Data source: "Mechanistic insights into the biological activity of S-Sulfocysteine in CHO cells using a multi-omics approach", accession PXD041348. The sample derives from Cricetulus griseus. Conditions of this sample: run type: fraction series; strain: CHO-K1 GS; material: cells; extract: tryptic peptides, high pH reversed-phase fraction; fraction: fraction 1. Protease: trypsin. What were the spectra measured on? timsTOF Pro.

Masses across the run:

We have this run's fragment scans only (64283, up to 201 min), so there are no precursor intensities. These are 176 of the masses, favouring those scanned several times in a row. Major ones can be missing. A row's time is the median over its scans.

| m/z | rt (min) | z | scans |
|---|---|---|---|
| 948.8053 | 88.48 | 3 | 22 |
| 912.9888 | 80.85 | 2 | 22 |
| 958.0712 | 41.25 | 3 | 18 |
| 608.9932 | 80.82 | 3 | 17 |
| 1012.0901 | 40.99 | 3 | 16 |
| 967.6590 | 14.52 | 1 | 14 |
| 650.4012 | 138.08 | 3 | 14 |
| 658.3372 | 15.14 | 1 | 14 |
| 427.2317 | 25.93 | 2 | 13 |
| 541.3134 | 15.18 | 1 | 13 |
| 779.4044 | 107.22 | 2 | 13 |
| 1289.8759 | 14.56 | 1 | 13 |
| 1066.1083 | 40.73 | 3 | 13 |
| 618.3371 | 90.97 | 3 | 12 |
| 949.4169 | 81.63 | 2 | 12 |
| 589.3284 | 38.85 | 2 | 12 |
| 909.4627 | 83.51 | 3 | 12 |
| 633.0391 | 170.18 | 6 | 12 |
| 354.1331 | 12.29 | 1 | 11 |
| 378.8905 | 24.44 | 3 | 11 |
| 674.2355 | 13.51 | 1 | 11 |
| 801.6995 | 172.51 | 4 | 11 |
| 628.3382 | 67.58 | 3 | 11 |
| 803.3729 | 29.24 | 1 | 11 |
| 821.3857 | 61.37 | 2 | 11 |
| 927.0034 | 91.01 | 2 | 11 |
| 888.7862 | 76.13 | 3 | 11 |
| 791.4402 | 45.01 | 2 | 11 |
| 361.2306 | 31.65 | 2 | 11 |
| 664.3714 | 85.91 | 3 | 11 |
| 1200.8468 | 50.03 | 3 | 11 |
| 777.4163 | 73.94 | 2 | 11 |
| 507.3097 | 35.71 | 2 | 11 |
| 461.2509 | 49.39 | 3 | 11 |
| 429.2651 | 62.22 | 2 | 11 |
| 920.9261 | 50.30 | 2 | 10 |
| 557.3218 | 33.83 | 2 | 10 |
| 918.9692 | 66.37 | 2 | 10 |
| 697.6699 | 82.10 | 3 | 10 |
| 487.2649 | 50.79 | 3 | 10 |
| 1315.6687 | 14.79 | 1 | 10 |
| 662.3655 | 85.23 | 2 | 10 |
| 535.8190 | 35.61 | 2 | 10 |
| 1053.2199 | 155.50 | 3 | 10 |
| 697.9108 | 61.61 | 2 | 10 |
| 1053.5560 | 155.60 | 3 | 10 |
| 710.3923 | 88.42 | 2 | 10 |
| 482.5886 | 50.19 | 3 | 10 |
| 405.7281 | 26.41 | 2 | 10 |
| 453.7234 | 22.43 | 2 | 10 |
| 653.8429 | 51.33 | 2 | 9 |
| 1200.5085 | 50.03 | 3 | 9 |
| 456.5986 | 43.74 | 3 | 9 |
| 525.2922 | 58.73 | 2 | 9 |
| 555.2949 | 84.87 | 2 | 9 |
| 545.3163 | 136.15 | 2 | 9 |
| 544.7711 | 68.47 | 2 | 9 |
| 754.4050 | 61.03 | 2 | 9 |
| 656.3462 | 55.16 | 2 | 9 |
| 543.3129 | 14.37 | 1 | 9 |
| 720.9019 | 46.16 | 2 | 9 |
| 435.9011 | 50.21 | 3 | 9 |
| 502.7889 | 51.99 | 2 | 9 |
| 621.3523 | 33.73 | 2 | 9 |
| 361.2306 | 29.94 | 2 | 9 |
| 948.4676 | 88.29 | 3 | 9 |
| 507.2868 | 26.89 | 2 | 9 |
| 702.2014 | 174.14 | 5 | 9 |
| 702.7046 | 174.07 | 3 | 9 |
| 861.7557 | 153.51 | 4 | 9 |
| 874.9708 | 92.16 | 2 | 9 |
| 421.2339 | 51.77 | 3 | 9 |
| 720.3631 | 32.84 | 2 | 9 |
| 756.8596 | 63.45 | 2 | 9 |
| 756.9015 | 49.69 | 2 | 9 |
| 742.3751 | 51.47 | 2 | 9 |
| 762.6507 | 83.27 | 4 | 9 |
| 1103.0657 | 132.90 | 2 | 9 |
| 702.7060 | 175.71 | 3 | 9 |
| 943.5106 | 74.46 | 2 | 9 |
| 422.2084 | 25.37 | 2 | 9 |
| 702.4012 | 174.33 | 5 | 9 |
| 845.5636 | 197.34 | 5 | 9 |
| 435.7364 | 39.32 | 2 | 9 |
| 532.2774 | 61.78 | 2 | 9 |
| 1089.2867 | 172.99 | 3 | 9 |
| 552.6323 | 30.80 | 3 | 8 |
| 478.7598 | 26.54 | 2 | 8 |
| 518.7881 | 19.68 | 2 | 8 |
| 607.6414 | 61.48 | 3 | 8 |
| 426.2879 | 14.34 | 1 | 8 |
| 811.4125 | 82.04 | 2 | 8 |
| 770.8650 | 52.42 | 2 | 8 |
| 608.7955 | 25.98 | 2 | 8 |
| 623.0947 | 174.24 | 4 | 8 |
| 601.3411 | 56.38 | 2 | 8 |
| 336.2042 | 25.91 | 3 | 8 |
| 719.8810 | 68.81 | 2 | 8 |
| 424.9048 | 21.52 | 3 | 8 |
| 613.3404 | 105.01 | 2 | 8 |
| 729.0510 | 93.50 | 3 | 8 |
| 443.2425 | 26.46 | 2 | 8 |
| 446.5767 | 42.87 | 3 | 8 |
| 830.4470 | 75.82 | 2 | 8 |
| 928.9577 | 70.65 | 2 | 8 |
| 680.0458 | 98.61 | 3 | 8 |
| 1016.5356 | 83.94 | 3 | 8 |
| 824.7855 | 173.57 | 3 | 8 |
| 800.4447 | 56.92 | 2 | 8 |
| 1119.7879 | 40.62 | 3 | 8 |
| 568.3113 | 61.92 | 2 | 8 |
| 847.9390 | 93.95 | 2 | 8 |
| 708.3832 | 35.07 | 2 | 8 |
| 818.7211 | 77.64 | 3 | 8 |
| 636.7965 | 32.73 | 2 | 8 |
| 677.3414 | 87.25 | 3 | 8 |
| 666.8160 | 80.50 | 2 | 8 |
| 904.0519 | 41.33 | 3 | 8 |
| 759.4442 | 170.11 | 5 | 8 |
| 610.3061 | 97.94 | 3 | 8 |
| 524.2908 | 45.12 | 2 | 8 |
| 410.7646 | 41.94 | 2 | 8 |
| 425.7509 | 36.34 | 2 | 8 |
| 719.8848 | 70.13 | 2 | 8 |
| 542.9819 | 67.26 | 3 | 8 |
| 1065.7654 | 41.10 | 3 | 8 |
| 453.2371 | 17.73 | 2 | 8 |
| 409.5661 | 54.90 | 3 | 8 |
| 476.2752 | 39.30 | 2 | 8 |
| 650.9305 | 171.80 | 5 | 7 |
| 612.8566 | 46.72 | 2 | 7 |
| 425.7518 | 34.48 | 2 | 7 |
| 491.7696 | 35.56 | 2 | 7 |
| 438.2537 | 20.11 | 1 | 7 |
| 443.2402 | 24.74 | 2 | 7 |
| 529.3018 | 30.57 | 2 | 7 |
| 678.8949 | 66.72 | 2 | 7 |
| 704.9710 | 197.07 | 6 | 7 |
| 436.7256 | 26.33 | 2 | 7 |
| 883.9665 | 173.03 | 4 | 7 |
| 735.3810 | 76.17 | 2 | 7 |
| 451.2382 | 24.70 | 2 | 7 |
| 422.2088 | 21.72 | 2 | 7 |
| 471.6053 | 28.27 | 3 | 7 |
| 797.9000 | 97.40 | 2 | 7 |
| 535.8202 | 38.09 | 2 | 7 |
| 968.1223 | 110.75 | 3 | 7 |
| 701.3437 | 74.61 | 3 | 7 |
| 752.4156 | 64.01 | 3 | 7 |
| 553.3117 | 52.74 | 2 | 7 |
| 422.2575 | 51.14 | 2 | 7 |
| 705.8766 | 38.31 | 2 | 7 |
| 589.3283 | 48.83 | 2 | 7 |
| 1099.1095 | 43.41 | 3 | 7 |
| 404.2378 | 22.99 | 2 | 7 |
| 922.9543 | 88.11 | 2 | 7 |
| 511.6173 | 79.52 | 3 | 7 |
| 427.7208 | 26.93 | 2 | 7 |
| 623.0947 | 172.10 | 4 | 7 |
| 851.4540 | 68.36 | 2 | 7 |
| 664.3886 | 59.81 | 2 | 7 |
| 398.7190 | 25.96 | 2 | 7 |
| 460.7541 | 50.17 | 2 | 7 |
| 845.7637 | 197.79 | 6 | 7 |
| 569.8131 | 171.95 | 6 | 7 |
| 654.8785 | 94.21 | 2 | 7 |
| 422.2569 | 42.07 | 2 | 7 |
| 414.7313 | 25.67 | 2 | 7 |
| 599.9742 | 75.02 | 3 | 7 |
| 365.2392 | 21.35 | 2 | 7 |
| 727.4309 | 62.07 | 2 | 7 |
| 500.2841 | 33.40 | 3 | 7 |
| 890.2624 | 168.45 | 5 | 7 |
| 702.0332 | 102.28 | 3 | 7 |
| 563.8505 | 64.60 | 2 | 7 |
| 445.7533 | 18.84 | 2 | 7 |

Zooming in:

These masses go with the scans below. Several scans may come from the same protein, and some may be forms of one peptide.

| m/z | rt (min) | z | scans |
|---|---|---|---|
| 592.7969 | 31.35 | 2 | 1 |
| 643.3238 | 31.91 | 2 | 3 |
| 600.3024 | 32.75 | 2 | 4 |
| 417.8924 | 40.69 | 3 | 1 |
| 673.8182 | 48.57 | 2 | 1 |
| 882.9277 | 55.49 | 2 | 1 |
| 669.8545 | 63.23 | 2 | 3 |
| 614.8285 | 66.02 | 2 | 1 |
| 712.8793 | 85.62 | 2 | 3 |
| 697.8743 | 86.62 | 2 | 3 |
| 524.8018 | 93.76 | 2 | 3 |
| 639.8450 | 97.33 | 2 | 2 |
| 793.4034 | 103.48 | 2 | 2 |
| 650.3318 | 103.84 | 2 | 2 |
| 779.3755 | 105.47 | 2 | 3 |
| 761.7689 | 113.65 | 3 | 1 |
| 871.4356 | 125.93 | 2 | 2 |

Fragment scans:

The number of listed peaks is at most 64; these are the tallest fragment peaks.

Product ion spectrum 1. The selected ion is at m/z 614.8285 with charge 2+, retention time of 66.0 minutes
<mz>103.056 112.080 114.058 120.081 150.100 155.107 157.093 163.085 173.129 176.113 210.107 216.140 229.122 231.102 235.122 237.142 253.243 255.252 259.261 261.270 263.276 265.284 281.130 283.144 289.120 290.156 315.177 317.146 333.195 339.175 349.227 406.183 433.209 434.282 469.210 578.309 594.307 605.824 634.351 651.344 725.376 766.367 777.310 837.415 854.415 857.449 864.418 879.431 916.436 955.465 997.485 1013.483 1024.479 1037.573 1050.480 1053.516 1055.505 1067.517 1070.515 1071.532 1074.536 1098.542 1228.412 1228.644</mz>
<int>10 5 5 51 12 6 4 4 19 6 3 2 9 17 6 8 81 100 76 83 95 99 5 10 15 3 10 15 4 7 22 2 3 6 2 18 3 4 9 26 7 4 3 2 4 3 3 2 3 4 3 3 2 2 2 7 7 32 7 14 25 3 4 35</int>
Sequences that fit: {"[TMTpro]-SADFETVR": 0.90}
Source protein: Actin-related protein 2 (LOC118237649, A0A8C2QJM9)
Ions assigned:
120.081,F immonium
578.309,b3
605.824,prec-H2O^2
651.344,y5
725.376,b4
766.367,y6
837.415,y7
854.415,b5
955.465,b6
1228.644,prec

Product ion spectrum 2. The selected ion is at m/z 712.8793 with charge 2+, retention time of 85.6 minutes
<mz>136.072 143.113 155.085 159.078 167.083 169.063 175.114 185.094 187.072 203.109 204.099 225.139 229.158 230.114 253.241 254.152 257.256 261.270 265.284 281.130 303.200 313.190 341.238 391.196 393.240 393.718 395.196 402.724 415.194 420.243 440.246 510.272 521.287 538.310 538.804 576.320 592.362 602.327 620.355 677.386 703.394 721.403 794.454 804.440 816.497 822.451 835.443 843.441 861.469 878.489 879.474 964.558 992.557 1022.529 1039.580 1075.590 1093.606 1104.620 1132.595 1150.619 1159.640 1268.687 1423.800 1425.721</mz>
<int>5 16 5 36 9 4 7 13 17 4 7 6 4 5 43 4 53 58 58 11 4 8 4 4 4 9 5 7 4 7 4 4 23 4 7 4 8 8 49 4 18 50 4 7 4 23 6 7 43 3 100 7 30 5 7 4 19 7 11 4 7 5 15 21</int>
Sequences that fit: {"[TMTpro]-DTVTTGLTGAAN": 0.99}
Source protein: Perilipin-4 (Plin4, A0A3L7HKZ8)
Ions assigned:
159.078,int(TG)
187.072,y2-NH3
204.099,y2
230.114,int(TGA)
415.194,y5-H2O
420.243,b1
521.287,b2
592.362,a3
620.355,b3
703.394,b4-H2O
721.403,b4
794.454,a5
804.440,b5-H2O
822.451,b5
861.469,b6-H2O
879.474,b6
964.558,a7
992.557,b7
1075.590,b8-H2O
1093.606,b8
1150.619,b9

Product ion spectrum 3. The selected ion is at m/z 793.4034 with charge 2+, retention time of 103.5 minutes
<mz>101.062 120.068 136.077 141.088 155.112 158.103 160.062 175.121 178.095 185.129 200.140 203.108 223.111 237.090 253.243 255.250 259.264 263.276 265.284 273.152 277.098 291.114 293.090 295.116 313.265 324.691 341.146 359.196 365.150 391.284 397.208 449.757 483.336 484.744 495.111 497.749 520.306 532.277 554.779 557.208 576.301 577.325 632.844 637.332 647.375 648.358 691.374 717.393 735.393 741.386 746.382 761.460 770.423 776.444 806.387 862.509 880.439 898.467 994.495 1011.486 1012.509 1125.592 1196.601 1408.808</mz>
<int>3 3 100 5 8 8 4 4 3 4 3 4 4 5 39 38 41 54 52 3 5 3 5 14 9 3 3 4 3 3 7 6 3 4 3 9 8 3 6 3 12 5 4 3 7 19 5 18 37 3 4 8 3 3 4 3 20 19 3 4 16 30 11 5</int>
Sequences that fit: {"[TMTpro]-GGTGASYNLAIEE": 0.99}
Source protein: Cathepsin Z (ctsz, Q9EPP7)
Ions assigned:
136.077,Y immonium
277.098,y2
520.306,b3
577.325,b4
648.358,b5
717.393,b6-H2O
735.393,b6
880.439,b7-H2O
898.467,b7
994.495,b8-H2O
1012.509,b8
1125.592,b9
1196.601,b10

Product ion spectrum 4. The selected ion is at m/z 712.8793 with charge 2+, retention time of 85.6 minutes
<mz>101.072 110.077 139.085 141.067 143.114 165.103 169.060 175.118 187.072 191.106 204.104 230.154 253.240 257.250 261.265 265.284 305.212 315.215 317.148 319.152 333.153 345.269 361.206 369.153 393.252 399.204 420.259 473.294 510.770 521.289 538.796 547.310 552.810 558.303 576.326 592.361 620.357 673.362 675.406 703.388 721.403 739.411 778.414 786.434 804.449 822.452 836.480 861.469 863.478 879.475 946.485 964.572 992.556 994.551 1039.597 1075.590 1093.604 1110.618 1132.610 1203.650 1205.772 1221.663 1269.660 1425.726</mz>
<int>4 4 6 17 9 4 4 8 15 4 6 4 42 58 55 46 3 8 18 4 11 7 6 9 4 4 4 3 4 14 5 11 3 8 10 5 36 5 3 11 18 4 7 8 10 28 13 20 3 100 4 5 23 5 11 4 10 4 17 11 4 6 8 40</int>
The same precursor as scan 2 and at about the same time. Recurring here: scan 2's b2, b3, b4, b5, b6, b7 and b8.
Sequences that fit: {"[TMTpro]-DTVTTGLTGAAN": 0.99}
Source protein: Perilipin-4 (Plin4, A0A3L7HKZ8)
Ions assigned:
187.072,y2-NH3
305.212,cleaved tag
521.289,b2
592.361,a3
620.357,b3
703.388,b4-H2O
721.403,b4
804.449,b5-H2O
822.452,b5
861.469,b6-H2O
879.475,b6
992.556,b7
1075.590,b8-H2O
1093.604,b8
1132.610,b9-H2O
1203.650,b10-H2O
1221.663,b10

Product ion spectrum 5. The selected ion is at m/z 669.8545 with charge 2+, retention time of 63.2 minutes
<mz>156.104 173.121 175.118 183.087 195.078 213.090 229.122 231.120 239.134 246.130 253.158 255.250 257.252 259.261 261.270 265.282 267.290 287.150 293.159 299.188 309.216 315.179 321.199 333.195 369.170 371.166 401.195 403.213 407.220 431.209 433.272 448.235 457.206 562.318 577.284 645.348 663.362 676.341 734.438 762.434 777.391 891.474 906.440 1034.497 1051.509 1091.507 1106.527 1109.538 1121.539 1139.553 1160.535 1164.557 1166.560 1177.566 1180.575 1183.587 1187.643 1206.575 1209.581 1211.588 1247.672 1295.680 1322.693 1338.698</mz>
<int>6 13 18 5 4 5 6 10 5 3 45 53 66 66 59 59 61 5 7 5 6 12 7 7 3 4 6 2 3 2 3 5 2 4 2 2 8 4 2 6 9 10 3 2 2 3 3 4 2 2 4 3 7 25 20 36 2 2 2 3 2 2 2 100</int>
Sequences that fit: {"[TMTpro]-QETVEC[Carbamidomethyl]LR": 0.90}
Source protein: a variant or close relative of calcium/calmodulin-dependent protein kinase (LOC100752268, A0A8C2ME85)
Ions assigned:
175.118,y1
431.209,y3-NH3
433.272,b1
448.235,y3
562.318,b2
577.284,y4
645.348,b3-H2O
663.362,b3
676.341,y5
734.438,a4
762.434,b4
777.391,y6
891.474,b5
906.440,y7
1034.497,b6-NH3
1051.509,b6
1338.698,prec

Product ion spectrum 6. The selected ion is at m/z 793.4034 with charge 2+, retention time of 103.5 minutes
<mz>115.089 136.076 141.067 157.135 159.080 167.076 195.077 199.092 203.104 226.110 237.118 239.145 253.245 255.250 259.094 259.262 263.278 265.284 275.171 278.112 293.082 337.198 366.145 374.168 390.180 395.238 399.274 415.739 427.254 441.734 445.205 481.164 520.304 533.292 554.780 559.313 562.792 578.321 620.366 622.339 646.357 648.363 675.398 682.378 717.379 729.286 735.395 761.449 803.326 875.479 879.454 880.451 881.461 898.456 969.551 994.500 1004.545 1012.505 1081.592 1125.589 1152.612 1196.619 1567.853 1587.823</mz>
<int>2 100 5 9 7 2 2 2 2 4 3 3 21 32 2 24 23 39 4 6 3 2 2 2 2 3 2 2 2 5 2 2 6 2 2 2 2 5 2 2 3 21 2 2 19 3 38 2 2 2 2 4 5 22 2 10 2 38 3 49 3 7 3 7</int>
The same precursor as scan 3 and at about the same time. Recurring here: that scan's b3, b5, b6, b7, b8, b9 and b10.
Sequences that fit: {"[TMTpro]-GGTGASYNLAIEE": 0.99}
Source protein: Cathepsin Z (ctsz, Q9EPP7)
Ions assigned:
136.076,Y immonium
259.094,y2-H2O
278.112,int(YN)
427.254,int(LAIE)
520.304,b3
559.313,b4-H2O
620.366,a5
648.363,b5
717.379,b6-H2O
735.395,b6
880.451,b7-H2O
898.456,b7
994.500,b8-H2O
1012.505,b8
1125.589,b9
1196.619,b10

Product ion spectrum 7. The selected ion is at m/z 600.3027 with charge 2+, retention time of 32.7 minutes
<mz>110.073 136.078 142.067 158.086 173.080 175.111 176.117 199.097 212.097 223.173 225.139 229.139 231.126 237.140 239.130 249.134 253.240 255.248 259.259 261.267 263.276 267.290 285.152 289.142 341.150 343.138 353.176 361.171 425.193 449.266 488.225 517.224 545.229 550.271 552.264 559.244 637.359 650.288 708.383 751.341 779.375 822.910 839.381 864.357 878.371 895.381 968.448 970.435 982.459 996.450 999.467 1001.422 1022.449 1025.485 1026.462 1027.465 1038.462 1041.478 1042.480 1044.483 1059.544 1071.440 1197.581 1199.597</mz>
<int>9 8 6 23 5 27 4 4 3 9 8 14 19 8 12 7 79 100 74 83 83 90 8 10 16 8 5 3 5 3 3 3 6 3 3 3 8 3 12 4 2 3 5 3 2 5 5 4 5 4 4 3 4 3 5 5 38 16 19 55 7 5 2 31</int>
Sequences that fit: {"[TMTpro]-GSTSAMADR": 0.65}
Source protein: Cathepsin Z (ctsz, Q9EPP7), if the peptide is right
Ions assigned:
449.266,b2
650.288,y6
708.383,b5
751.341,y7
1025.485,b8
1199.597,prec

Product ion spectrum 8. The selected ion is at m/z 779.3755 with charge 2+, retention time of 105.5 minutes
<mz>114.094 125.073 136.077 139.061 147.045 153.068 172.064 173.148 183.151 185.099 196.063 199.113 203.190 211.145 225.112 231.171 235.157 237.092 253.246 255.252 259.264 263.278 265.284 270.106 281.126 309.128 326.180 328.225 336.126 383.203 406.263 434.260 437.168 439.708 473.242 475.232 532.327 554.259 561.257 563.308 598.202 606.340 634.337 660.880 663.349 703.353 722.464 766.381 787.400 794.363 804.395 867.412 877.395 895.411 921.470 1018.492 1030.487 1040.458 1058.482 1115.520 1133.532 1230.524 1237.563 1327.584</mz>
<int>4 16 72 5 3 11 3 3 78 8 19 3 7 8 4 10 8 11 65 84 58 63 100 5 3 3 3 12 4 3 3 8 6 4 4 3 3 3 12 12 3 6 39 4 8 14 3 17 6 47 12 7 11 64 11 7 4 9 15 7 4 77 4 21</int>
Sequences that fit: {"[TMTpro]-EEAC[Carbamidomethyl]TYGDPIV": 0.99}
Source protein: Cathepsin Z (ctsz, Q9EPP7)
Ions assigned:
136.077,Y immonium
231.171,y2
328.225,y3
406.263,a1
434.260,b1
437.168,int(TYGD)
563.308,b2
606.340,a3
634.337,b3
794.363,b4
877.395,b5-H2O
895.411,b5
1030.487,a6
1040.458,b6-H2O
1058.482,b6
1115.520,b7
1230.524,b8
1327.584,b9

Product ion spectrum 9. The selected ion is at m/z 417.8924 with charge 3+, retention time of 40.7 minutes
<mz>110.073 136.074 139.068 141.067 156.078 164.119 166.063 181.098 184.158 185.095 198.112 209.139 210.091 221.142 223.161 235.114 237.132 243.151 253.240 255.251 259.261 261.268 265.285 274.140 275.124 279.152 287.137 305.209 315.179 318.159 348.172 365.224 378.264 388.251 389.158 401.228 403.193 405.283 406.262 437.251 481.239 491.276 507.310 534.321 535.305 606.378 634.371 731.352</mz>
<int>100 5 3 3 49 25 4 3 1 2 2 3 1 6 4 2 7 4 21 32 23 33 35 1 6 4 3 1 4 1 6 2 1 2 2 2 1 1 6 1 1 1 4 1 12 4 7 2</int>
Sequences that fit: {"[TMTpro]-TEVHVEPH": 0.95}
Source protein: Ubiquitin-associated and SH3 domain-containing protein B (A0A8C2MYV9)
Ions assigned:
110.073,H immonium
156.078,y1
378.264,a1
406.262,b1
481.239,y4
491.276,b6-H2O^2
507.310,a2
535.305,b2
606.378,a3
634.371,b3

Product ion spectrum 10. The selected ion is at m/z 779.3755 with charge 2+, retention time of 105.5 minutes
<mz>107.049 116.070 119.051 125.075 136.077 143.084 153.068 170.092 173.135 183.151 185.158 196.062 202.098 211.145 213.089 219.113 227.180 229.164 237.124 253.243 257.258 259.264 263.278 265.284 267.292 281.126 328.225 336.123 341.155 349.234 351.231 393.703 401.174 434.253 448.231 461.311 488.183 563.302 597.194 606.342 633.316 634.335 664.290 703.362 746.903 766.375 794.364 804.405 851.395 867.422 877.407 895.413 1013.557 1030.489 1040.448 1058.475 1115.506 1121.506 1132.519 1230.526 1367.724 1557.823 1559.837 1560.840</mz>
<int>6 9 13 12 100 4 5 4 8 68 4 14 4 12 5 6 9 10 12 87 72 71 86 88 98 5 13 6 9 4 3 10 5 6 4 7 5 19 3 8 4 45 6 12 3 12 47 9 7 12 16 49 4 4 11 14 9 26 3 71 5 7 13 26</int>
Same precursor as scan 8 and at about the same time. Shared peaks include scan 8's b2, b3, b4, b5, b6, b7, b8 and y3.
Sequences that fit: {"[TMTpro]-EEAC[Carbamidomethyl]TYGDPIV": 0.99}
Source protein: Cathepsin Z (ctsz, Q9EPP7)
Ions assigned:
136.077,Y immonium
328.225,y3
434.253,b1
563.302,b2
606.342,a3
634.335,b3
766.375,a4
794.364,b4
867.422,a5
877.407,b5-H2O
895.413,b5
1058.475,b6
1115.506,b7
1230.526,b8

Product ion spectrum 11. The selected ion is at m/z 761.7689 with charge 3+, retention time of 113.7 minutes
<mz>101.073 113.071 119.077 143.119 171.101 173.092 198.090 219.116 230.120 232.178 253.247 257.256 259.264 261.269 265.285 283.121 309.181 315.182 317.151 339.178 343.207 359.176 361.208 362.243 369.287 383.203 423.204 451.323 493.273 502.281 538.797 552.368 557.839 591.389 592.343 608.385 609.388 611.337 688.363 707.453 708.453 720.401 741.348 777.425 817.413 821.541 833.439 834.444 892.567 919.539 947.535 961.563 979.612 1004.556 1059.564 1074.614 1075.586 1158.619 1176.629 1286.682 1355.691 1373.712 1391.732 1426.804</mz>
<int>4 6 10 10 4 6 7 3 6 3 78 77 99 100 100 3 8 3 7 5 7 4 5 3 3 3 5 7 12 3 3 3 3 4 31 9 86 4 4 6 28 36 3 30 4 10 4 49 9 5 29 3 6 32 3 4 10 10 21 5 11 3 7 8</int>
Sequences that fit: {"[TMTpro]-GMVQGGLGATQSALVGTK[TMTpro]": 0.99}
Source protein: Perilipin-4 (Plin4, A0A3L7HKZ8)
Ions assigned:
173.092,int(AT)
359.176,int(MVQ)
362.243,b1
451.323,y1
493.273,b2
552.368,y2
591.389,y3-H2O
592.343,b3
609.388,y3
708.453,y4
720.401,b4
777.425,b5
817.413,b6-NH3
821.541,y5
834.444,b6
892.567,y6
919.539,a7
947.535,b7
979.612,y7
1004.556,b8
1075.586,b9
1158.619,b10-H2O
1176.629,b10
1286.682,b11-H2O
1373.712,b12-H2O
1391.732,b12

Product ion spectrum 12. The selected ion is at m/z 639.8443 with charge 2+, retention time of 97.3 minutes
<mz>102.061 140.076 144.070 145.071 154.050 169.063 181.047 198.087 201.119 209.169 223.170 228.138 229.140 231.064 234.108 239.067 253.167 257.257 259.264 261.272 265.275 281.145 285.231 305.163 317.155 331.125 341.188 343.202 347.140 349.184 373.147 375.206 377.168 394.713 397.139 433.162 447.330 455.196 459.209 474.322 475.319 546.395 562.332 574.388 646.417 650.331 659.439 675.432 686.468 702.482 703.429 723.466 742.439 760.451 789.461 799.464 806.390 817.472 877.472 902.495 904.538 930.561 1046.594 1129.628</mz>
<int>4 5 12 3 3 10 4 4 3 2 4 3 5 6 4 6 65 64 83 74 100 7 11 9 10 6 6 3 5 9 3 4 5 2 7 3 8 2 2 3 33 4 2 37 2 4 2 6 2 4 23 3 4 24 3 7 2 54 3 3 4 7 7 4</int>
Sequences that fit: {"[TMTpro]-GLVEGGLDTN": 0.99}
Source protein: Perilipin-4 (Plin4, A0A3L7HKZ8)
Ions assigned:
234.108,y2
331.125,y3-H2O
475.319,b2
546.395,a3
574.388,b3
675.432,a4
703.429,b4
742.439,b5-H2O
760.451,b5
799.464,b6-H2O
817.472,b6
930.561,b7

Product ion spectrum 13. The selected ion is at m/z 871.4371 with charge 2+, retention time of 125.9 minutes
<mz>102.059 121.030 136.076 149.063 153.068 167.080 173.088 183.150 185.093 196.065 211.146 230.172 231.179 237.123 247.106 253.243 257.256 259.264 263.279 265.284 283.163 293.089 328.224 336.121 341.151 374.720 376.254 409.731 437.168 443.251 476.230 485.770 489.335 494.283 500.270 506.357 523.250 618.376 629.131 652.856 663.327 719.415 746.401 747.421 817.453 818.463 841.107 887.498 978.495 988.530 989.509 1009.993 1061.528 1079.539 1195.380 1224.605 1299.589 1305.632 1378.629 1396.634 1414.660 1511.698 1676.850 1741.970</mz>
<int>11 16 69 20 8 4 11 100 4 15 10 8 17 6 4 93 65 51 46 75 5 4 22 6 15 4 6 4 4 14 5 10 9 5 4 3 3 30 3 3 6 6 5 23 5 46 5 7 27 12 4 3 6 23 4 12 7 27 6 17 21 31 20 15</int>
Compared with scan 8, the neutral mass is about 184.12 Da heavier. The peaks in common include that scan's y3. Shifted by that mass: that scan's b1 to 618.376 (b3 here), b2 to 747.421 (b4 here), b3 to 818.463 (b5 here), b4 to 978.495 (b6 here), b5 to 1079.539 (b7 here).
Sequences that fit: {"[TMTpro]-AIEEAC[Carbamidomethyl]TYGDPIV": 0.99}
Source protein: Cathepsin Z (ctsz, Q9EPP7)
Ions assigned:
136.076,Y immonium
328.224,y3
336.121,int(YGD)
376.254,b1
437.168,int(TYGD)
443.251,y4
489.335,b2
500.270,y5
618.376,b3
663.327,y6
747.421,b4
818.463,b5
978.495,b6
1061.528,b7-H2O
1079.539,b7
1224.605,b8-H2O
1396.634,b10-H2O
1414.660,b10
1511.698,b11

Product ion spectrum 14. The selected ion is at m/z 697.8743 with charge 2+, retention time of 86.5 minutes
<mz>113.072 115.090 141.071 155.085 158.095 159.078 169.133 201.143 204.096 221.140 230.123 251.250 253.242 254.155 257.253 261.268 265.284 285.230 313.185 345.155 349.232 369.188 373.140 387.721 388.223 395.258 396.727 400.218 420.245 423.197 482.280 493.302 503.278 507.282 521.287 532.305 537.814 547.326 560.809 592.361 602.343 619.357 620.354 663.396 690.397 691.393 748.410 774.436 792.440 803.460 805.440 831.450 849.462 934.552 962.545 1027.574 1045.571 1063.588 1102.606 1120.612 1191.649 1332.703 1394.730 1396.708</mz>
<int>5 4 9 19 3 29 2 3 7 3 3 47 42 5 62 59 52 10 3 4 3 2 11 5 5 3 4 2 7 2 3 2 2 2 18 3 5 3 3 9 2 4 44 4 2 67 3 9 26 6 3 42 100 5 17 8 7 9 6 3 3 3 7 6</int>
Sequences that fit: {"[TMTpro]-DTVATGLTGAAN": 0.99}
Source protein: Perilipin-4 (Plin4, A0A3L7HKZ8)
Ions assigned:
204.096,y2
420.245,b1
503.278,b2-H2O
521.287,b2
592.361,a3
602.343,b3-H2O
620.354,b3
663.396,a4
691.393,b4
774.436,b5-H2O
792.440,b5
831.450,b6-H2O
849.462,b6
934.552,a7
962.545,b7
1045.571,b8-H2O
1063.588,b8
1102.606,b9-H2O
1120.612,b9
1191.649,b10
1394.730,prec

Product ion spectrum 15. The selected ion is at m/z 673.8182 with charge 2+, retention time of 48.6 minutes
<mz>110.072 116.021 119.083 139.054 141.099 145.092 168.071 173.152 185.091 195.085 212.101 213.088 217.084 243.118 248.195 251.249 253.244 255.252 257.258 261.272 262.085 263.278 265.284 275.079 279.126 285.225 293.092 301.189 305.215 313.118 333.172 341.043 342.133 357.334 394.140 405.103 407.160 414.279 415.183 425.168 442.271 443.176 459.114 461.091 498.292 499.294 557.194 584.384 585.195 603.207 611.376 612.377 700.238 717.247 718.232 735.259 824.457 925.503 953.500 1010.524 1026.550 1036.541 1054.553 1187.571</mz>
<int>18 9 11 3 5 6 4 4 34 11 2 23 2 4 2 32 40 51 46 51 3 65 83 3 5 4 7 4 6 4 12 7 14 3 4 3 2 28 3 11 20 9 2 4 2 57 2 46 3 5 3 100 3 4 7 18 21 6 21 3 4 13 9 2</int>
Sequences that fit: {"[TMTpro]-HGIPDETC[Carbamidomethyl]N": 0.99}
Source protein: Cathepsin Z (ctsz, Q9EPP7)
Ions assigned:
110.072,H immonium
275.079,y2-H2O
293.092,y2
305.215,cleaved tag
394.140,y3
414.279,a1
442.271,b1
443.176,int(PDET)
499.294,b2
584.384,a3
603.207,int(PDETC[Carbamidomethyl])
612.377,b3
717.247,y6-H2O
718.232,y6-NH3
735.259,y6
824.457,b5
925.503,a6
953.500,b6
1026.550,a7
1036.541,b7-H2O
1054.553,b7

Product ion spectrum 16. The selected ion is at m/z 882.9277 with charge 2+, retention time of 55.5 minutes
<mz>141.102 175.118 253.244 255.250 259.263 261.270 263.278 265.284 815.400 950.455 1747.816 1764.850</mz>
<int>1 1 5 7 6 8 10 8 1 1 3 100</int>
Sequences that fit: {"[TMTpro]-LEDC[Carbamidomethyl]QPATENQR": 0.60}
Source protein: LOW QUALITY PROTEIN: rho GTPase-activating protein 23 (Arhgap23, A0A9J7H2C2), if the peptide is right
Ions assigned:
175.118,y1
815.400,y7
950.455,b5
1764.850,prec

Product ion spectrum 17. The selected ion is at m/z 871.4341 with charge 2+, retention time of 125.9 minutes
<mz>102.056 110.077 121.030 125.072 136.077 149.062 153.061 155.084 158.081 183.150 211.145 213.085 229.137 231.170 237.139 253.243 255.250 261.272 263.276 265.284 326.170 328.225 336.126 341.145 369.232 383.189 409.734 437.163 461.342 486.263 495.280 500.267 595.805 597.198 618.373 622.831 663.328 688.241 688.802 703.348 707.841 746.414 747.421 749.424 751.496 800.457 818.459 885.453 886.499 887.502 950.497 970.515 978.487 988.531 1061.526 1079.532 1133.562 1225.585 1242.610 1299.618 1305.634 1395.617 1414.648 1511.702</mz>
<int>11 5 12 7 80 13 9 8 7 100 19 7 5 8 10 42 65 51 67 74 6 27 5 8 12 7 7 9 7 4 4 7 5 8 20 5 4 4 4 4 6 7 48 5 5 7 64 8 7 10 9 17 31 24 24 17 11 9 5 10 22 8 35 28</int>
Same precursor as scan 13 and at about the same time. Shared peaks include scan 13's b5, b6, b7, b10, b11, y3, y5 and y6.
Sequences that fit: {"[TMTpro]-AIEEAC[Carbamidomethyl]TYGDPIV": 0.99}
Source protein: Cathepsin Z (ctsz, Q9EPP7)
Ions assigned:
102.056,E immonium
136.077,Y immonium
231.170,y2
326.170,int(DPI)
328.225,y3
383.189,int(GDPI)
437.163,int(TYGD)
461.342,a2
500.267,y5
618.373,b3
663.328,y6
747.421,b4
800.457,b5-H2O
818.459,b5
950.497,a6
978.487,b6
1061.526,b7-H2O
1079.532,b7
1242.610,b8
1299.618,b9
1414.648,b10
1511.702,b11

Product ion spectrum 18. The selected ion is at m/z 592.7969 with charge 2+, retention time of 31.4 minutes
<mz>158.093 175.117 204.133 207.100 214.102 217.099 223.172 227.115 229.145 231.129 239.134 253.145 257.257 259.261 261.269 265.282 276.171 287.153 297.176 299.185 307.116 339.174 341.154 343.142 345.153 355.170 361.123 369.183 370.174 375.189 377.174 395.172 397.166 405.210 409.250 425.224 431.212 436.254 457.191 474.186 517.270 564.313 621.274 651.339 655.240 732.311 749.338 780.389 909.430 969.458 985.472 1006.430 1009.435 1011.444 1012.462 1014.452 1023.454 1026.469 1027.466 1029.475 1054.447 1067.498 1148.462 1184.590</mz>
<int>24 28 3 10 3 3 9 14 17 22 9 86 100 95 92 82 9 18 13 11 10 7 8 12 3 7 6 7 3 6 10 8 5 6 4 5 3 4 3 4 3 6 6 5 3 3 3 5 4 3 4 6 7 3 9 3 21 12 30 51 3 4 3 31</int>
Sequences that fit: {"[TMTpro]-MQSEETR": 0.75}
Source protein: calcium/calmodulin-dependent protein kinase (LOC100752268, A0A8C2ME85), if the peptide is right
Ions assigned:
158.093,y1-NH3
175.117,y1
276.171,y2
405.210,y3
436.254,b1
564.313,b2
621.274,y5
651.339,b3
732.311,y6-NH3
749.338,y6
780.389,b4
909.430,b5
1184.590,prec

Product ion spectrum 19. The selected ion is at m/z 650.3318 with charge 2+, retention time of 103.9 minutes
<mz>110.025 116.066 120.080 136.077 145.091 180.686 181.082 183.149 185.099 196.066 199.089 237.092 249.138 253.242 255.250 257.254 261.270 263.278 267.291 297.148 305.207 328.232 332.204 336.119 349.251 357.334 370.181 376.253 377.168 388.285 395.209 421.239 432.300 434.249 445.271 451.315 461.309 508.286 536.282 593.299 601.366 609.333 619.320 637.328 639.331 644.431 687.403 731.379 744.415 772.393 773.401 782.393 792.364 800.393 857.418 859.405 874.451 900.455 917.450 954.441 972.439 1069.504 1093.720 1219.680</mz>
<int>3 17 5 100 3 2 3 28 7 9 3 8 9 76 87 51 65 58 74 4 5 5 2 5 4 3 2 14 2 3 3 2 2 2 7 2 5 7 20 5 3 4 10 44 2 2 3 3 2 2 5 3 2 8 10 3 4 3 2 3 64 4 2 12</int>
Against scan 8, the neutral mass is about 258.09 Da lighter. Moved by the same mass: scan 8's b3 to 376.253 (b1 here), b4 to 536.282 (b2 here), b5 to 637.328 (b3 here), b6 to 800.393 (b4 here), b7 to 857.418 (b5 here).
Sequences that fit: {"[TMTpro]-AC[Carbamidomethyl]TYGDPIV": 0.99}
Source protein: Cathepsin Z (ctsz, Q9EPP7)
Ions assigned:
136.077,Y immonium
336.119,int(YGD)
376.253,b1
508.286,a2
536.282,b2
609.333,a3
619.320,b3-H2O
637.328,b3
772.393,a4
782.393,b4-H2O
800.393,b4
857.418,b5
954.441,b6-H2O
972.439,b6
1069.504,b7

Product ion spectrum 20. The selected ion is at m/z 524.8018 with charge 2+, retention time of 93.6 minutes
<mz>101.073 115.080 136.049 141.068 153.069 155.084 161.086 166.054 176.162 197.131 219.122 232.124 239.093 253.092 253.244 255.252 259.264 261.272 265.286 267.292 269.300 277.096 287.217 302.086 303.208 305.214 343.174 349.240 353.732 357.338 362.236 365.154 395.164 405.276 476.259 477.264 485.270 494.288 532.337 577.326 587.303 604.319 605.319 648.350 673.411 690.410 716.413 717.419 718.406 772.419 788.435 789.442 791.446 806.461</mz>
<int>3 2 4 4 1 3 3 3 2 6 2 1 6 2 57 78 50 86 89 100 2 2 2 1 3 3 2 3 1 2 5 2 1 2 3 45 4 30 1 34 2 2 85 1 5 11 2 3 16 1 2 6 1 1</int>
Sequences that fit: {"[TMTpro]-GDQIAQL": 0.90}
Source protein: Cathepsin Z (ctsz, Q9EPP7)
Ions assigned:
305.214,cleaved tag
362.236,b1
477.264,b2
577.326,a3
605.319,b3
690.410,a4
718.406,b4
772.419,b5-NH3
789.442,b5

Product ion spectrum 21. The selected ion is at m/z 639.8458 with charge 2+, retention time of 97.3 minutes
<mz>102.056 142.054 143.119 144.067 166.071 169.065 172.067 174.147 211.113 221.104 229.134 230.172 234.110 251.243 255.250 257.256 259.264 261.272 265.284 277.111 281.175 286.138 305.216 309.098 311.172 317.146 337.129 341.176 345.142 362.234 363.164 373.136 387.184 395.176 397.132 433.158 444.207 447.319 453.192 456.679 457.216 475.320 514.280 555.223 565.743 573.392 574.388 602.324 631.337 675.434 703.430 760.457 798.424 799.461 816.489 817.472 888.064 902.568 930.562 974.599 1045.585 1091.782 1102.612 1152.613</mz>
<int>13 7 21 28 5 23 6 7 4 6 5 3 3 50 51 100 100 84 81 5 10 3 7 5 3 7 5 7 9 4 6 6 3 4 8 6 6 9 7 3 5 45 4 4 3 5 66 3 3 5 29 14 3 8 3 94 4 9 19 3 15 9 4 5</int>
Same precursor as scan 12 and at about the same time. Recurring here: that scan's b2, b3, b4, b5, b6, b7 and y2.
Sequences that fit: {"[TMTpro]-GLVEGGLDTN": 0.99}
Source protein: Perilipin-4 (Plin4, A0A3L7HKZ8)
Ions assigned:
102.056,E immonium
234.110,y2
286.138,int(VEG)
305.216,cleaved tag
362.234,b1
444.207,y4-H2O
447.319,a2
475.320,b2
574.388,b3
631.337,prec-NH3^2
675.434,a4
703.430,b4
760.457,b5
799.461,b6-H2O
817.472,b6
902.568,a7
930.562,b7
1045.585,b8

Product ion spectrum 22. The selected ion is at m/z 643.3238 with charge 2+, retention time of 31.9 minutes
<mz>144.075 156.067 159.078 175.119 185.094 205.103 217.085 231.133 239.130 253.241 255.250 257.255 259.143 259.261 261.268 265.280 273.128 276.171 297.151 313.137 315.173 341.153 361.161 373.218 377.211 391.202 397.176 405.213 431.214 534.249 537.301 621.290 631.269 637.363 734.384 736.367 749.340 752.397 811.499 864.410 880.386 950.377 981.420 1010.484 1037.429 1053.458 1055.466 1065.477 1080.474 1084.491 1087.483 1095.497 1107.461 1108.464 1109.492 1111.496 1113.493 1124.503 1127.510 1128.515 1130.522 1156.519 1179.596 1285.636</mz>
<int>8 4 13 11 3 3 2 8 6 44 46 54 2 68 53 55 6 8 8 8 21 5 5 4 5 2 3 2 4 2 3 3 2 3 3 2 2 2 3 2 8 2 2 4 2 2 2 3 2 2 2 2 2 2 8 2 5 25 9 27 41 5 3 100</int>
Sequences that fit: {"[TMTpro]-TMQSEETR": 0.90}
Source protein: calcium/calmodulin-dependent protein kinase (LOC100752268, A0A8C2ME85)
Ions assigned:
175.119,y1
259.143,y2-NH3
276.171,y2
405.213,y3
534.249,y4
537.301,b2
621.290,y5
637.363,a3
734.384,b4-H2O
749.340,y6
752.397,b4
864.410,b5-NH3
880.386,y7
1010.484,b6
1285.636,prec

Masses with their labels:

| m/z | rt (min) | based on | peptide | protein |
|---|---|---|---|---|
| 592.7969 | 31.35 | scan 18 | [TMTpro]-MQSEETR (uncertain) | calcium/calmodulin-dependent protein kinase (A0A8C2ME85), if the peptide is right |
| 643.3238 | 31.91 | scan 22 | [TMTpro]-TMQSEETR | calcium/calmodulin-dependent protein kinase (A0A8C2ME85) |
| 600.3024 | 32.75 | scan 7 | [TMTpro]-GSTSAMADR (uncertain) | ctsz, if the peptide is right |
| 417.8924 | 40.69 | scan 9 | [TMTpro]-TEVHVEPH | Ubiquitin-associated and SH3 domain-containing protein B (A0A8C2MYV9) |
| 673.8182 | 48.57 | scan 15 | [TMTpro]-HGIPDETC[Carbamidomethyl]N | ctsz |
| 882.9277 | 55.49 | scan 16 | [TMTpro]-LEDC[Carbamidomethyl]QPATENQR (uncertain) | Arhgap23, if the peptide is right |
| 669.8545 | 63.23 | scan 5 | [TMTpro]-QETVEC[Carbamidomethyl]LR | a variant or close relative of calcium/calmodulin-dependent protein kinase (A0A8C2ME85) |
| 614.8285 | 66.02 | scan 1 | [TMTpro]-SADFETVR | Actin-related protein 2 (A0A8C2QJM9) |
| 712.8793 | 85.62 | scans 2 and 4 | [TMTpro]-DTVTTGLTGAAN | Plin4 |
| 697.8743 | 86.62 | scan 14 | [TMTpro]-DTVATGLTGAAN | Plin4 |
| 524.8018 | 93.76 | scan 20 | [TMTpro]-GDQIAQL | ctsz |
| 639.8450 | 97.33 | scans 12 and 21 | [TMTpro]-GLVEGGLDTN | Plin4 |
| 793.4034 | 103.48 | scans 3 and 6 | [TMTpro]-GGTGASYNLAIEE | ctsz |
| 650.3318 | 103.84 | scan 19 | [TMTpro]-AC[Carbamidomethyl]TYGDPIV | ctsz |
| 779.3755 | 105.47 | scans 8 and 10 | [TMTpro]-EEAC[Carbamidomethyl]TYGDPIV | ctsz |
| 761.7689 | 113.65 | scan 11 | [TMTpro]-GMVQGGLGATQSALVGTK[TMTpro] | Plin4 |
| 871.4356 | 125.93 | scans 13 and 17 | [TMTpro]-AIEEAC[Carbamidomethyl]TYGDPIV | ctsz |

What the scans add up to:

- Scans 2, 4, 11, 12, 14 and 21: 4 peptides of Perilipin-4 (Plin4, A0A3L7HKZ8). These scans cover residues 115-132, 148-157, 430-441 and 925-936 of its 1416 residues.
- Scans 3, 6, 8, 10, 13, 15, 17, 19 and 20: 6 peptides of Cathepsin Z (ctsz, Q9EPP7). These scans cover residues 41-47, 149-157 and 285-306 of its 306 residues. Scan 7 may belong here too.
- Scans 5 and 22: 2 peptides of calcium/calmodulin-dependent protein kinase (LOC100752268, A0A8C2ME85) or of its close relatives. Scan 18 may belong here too.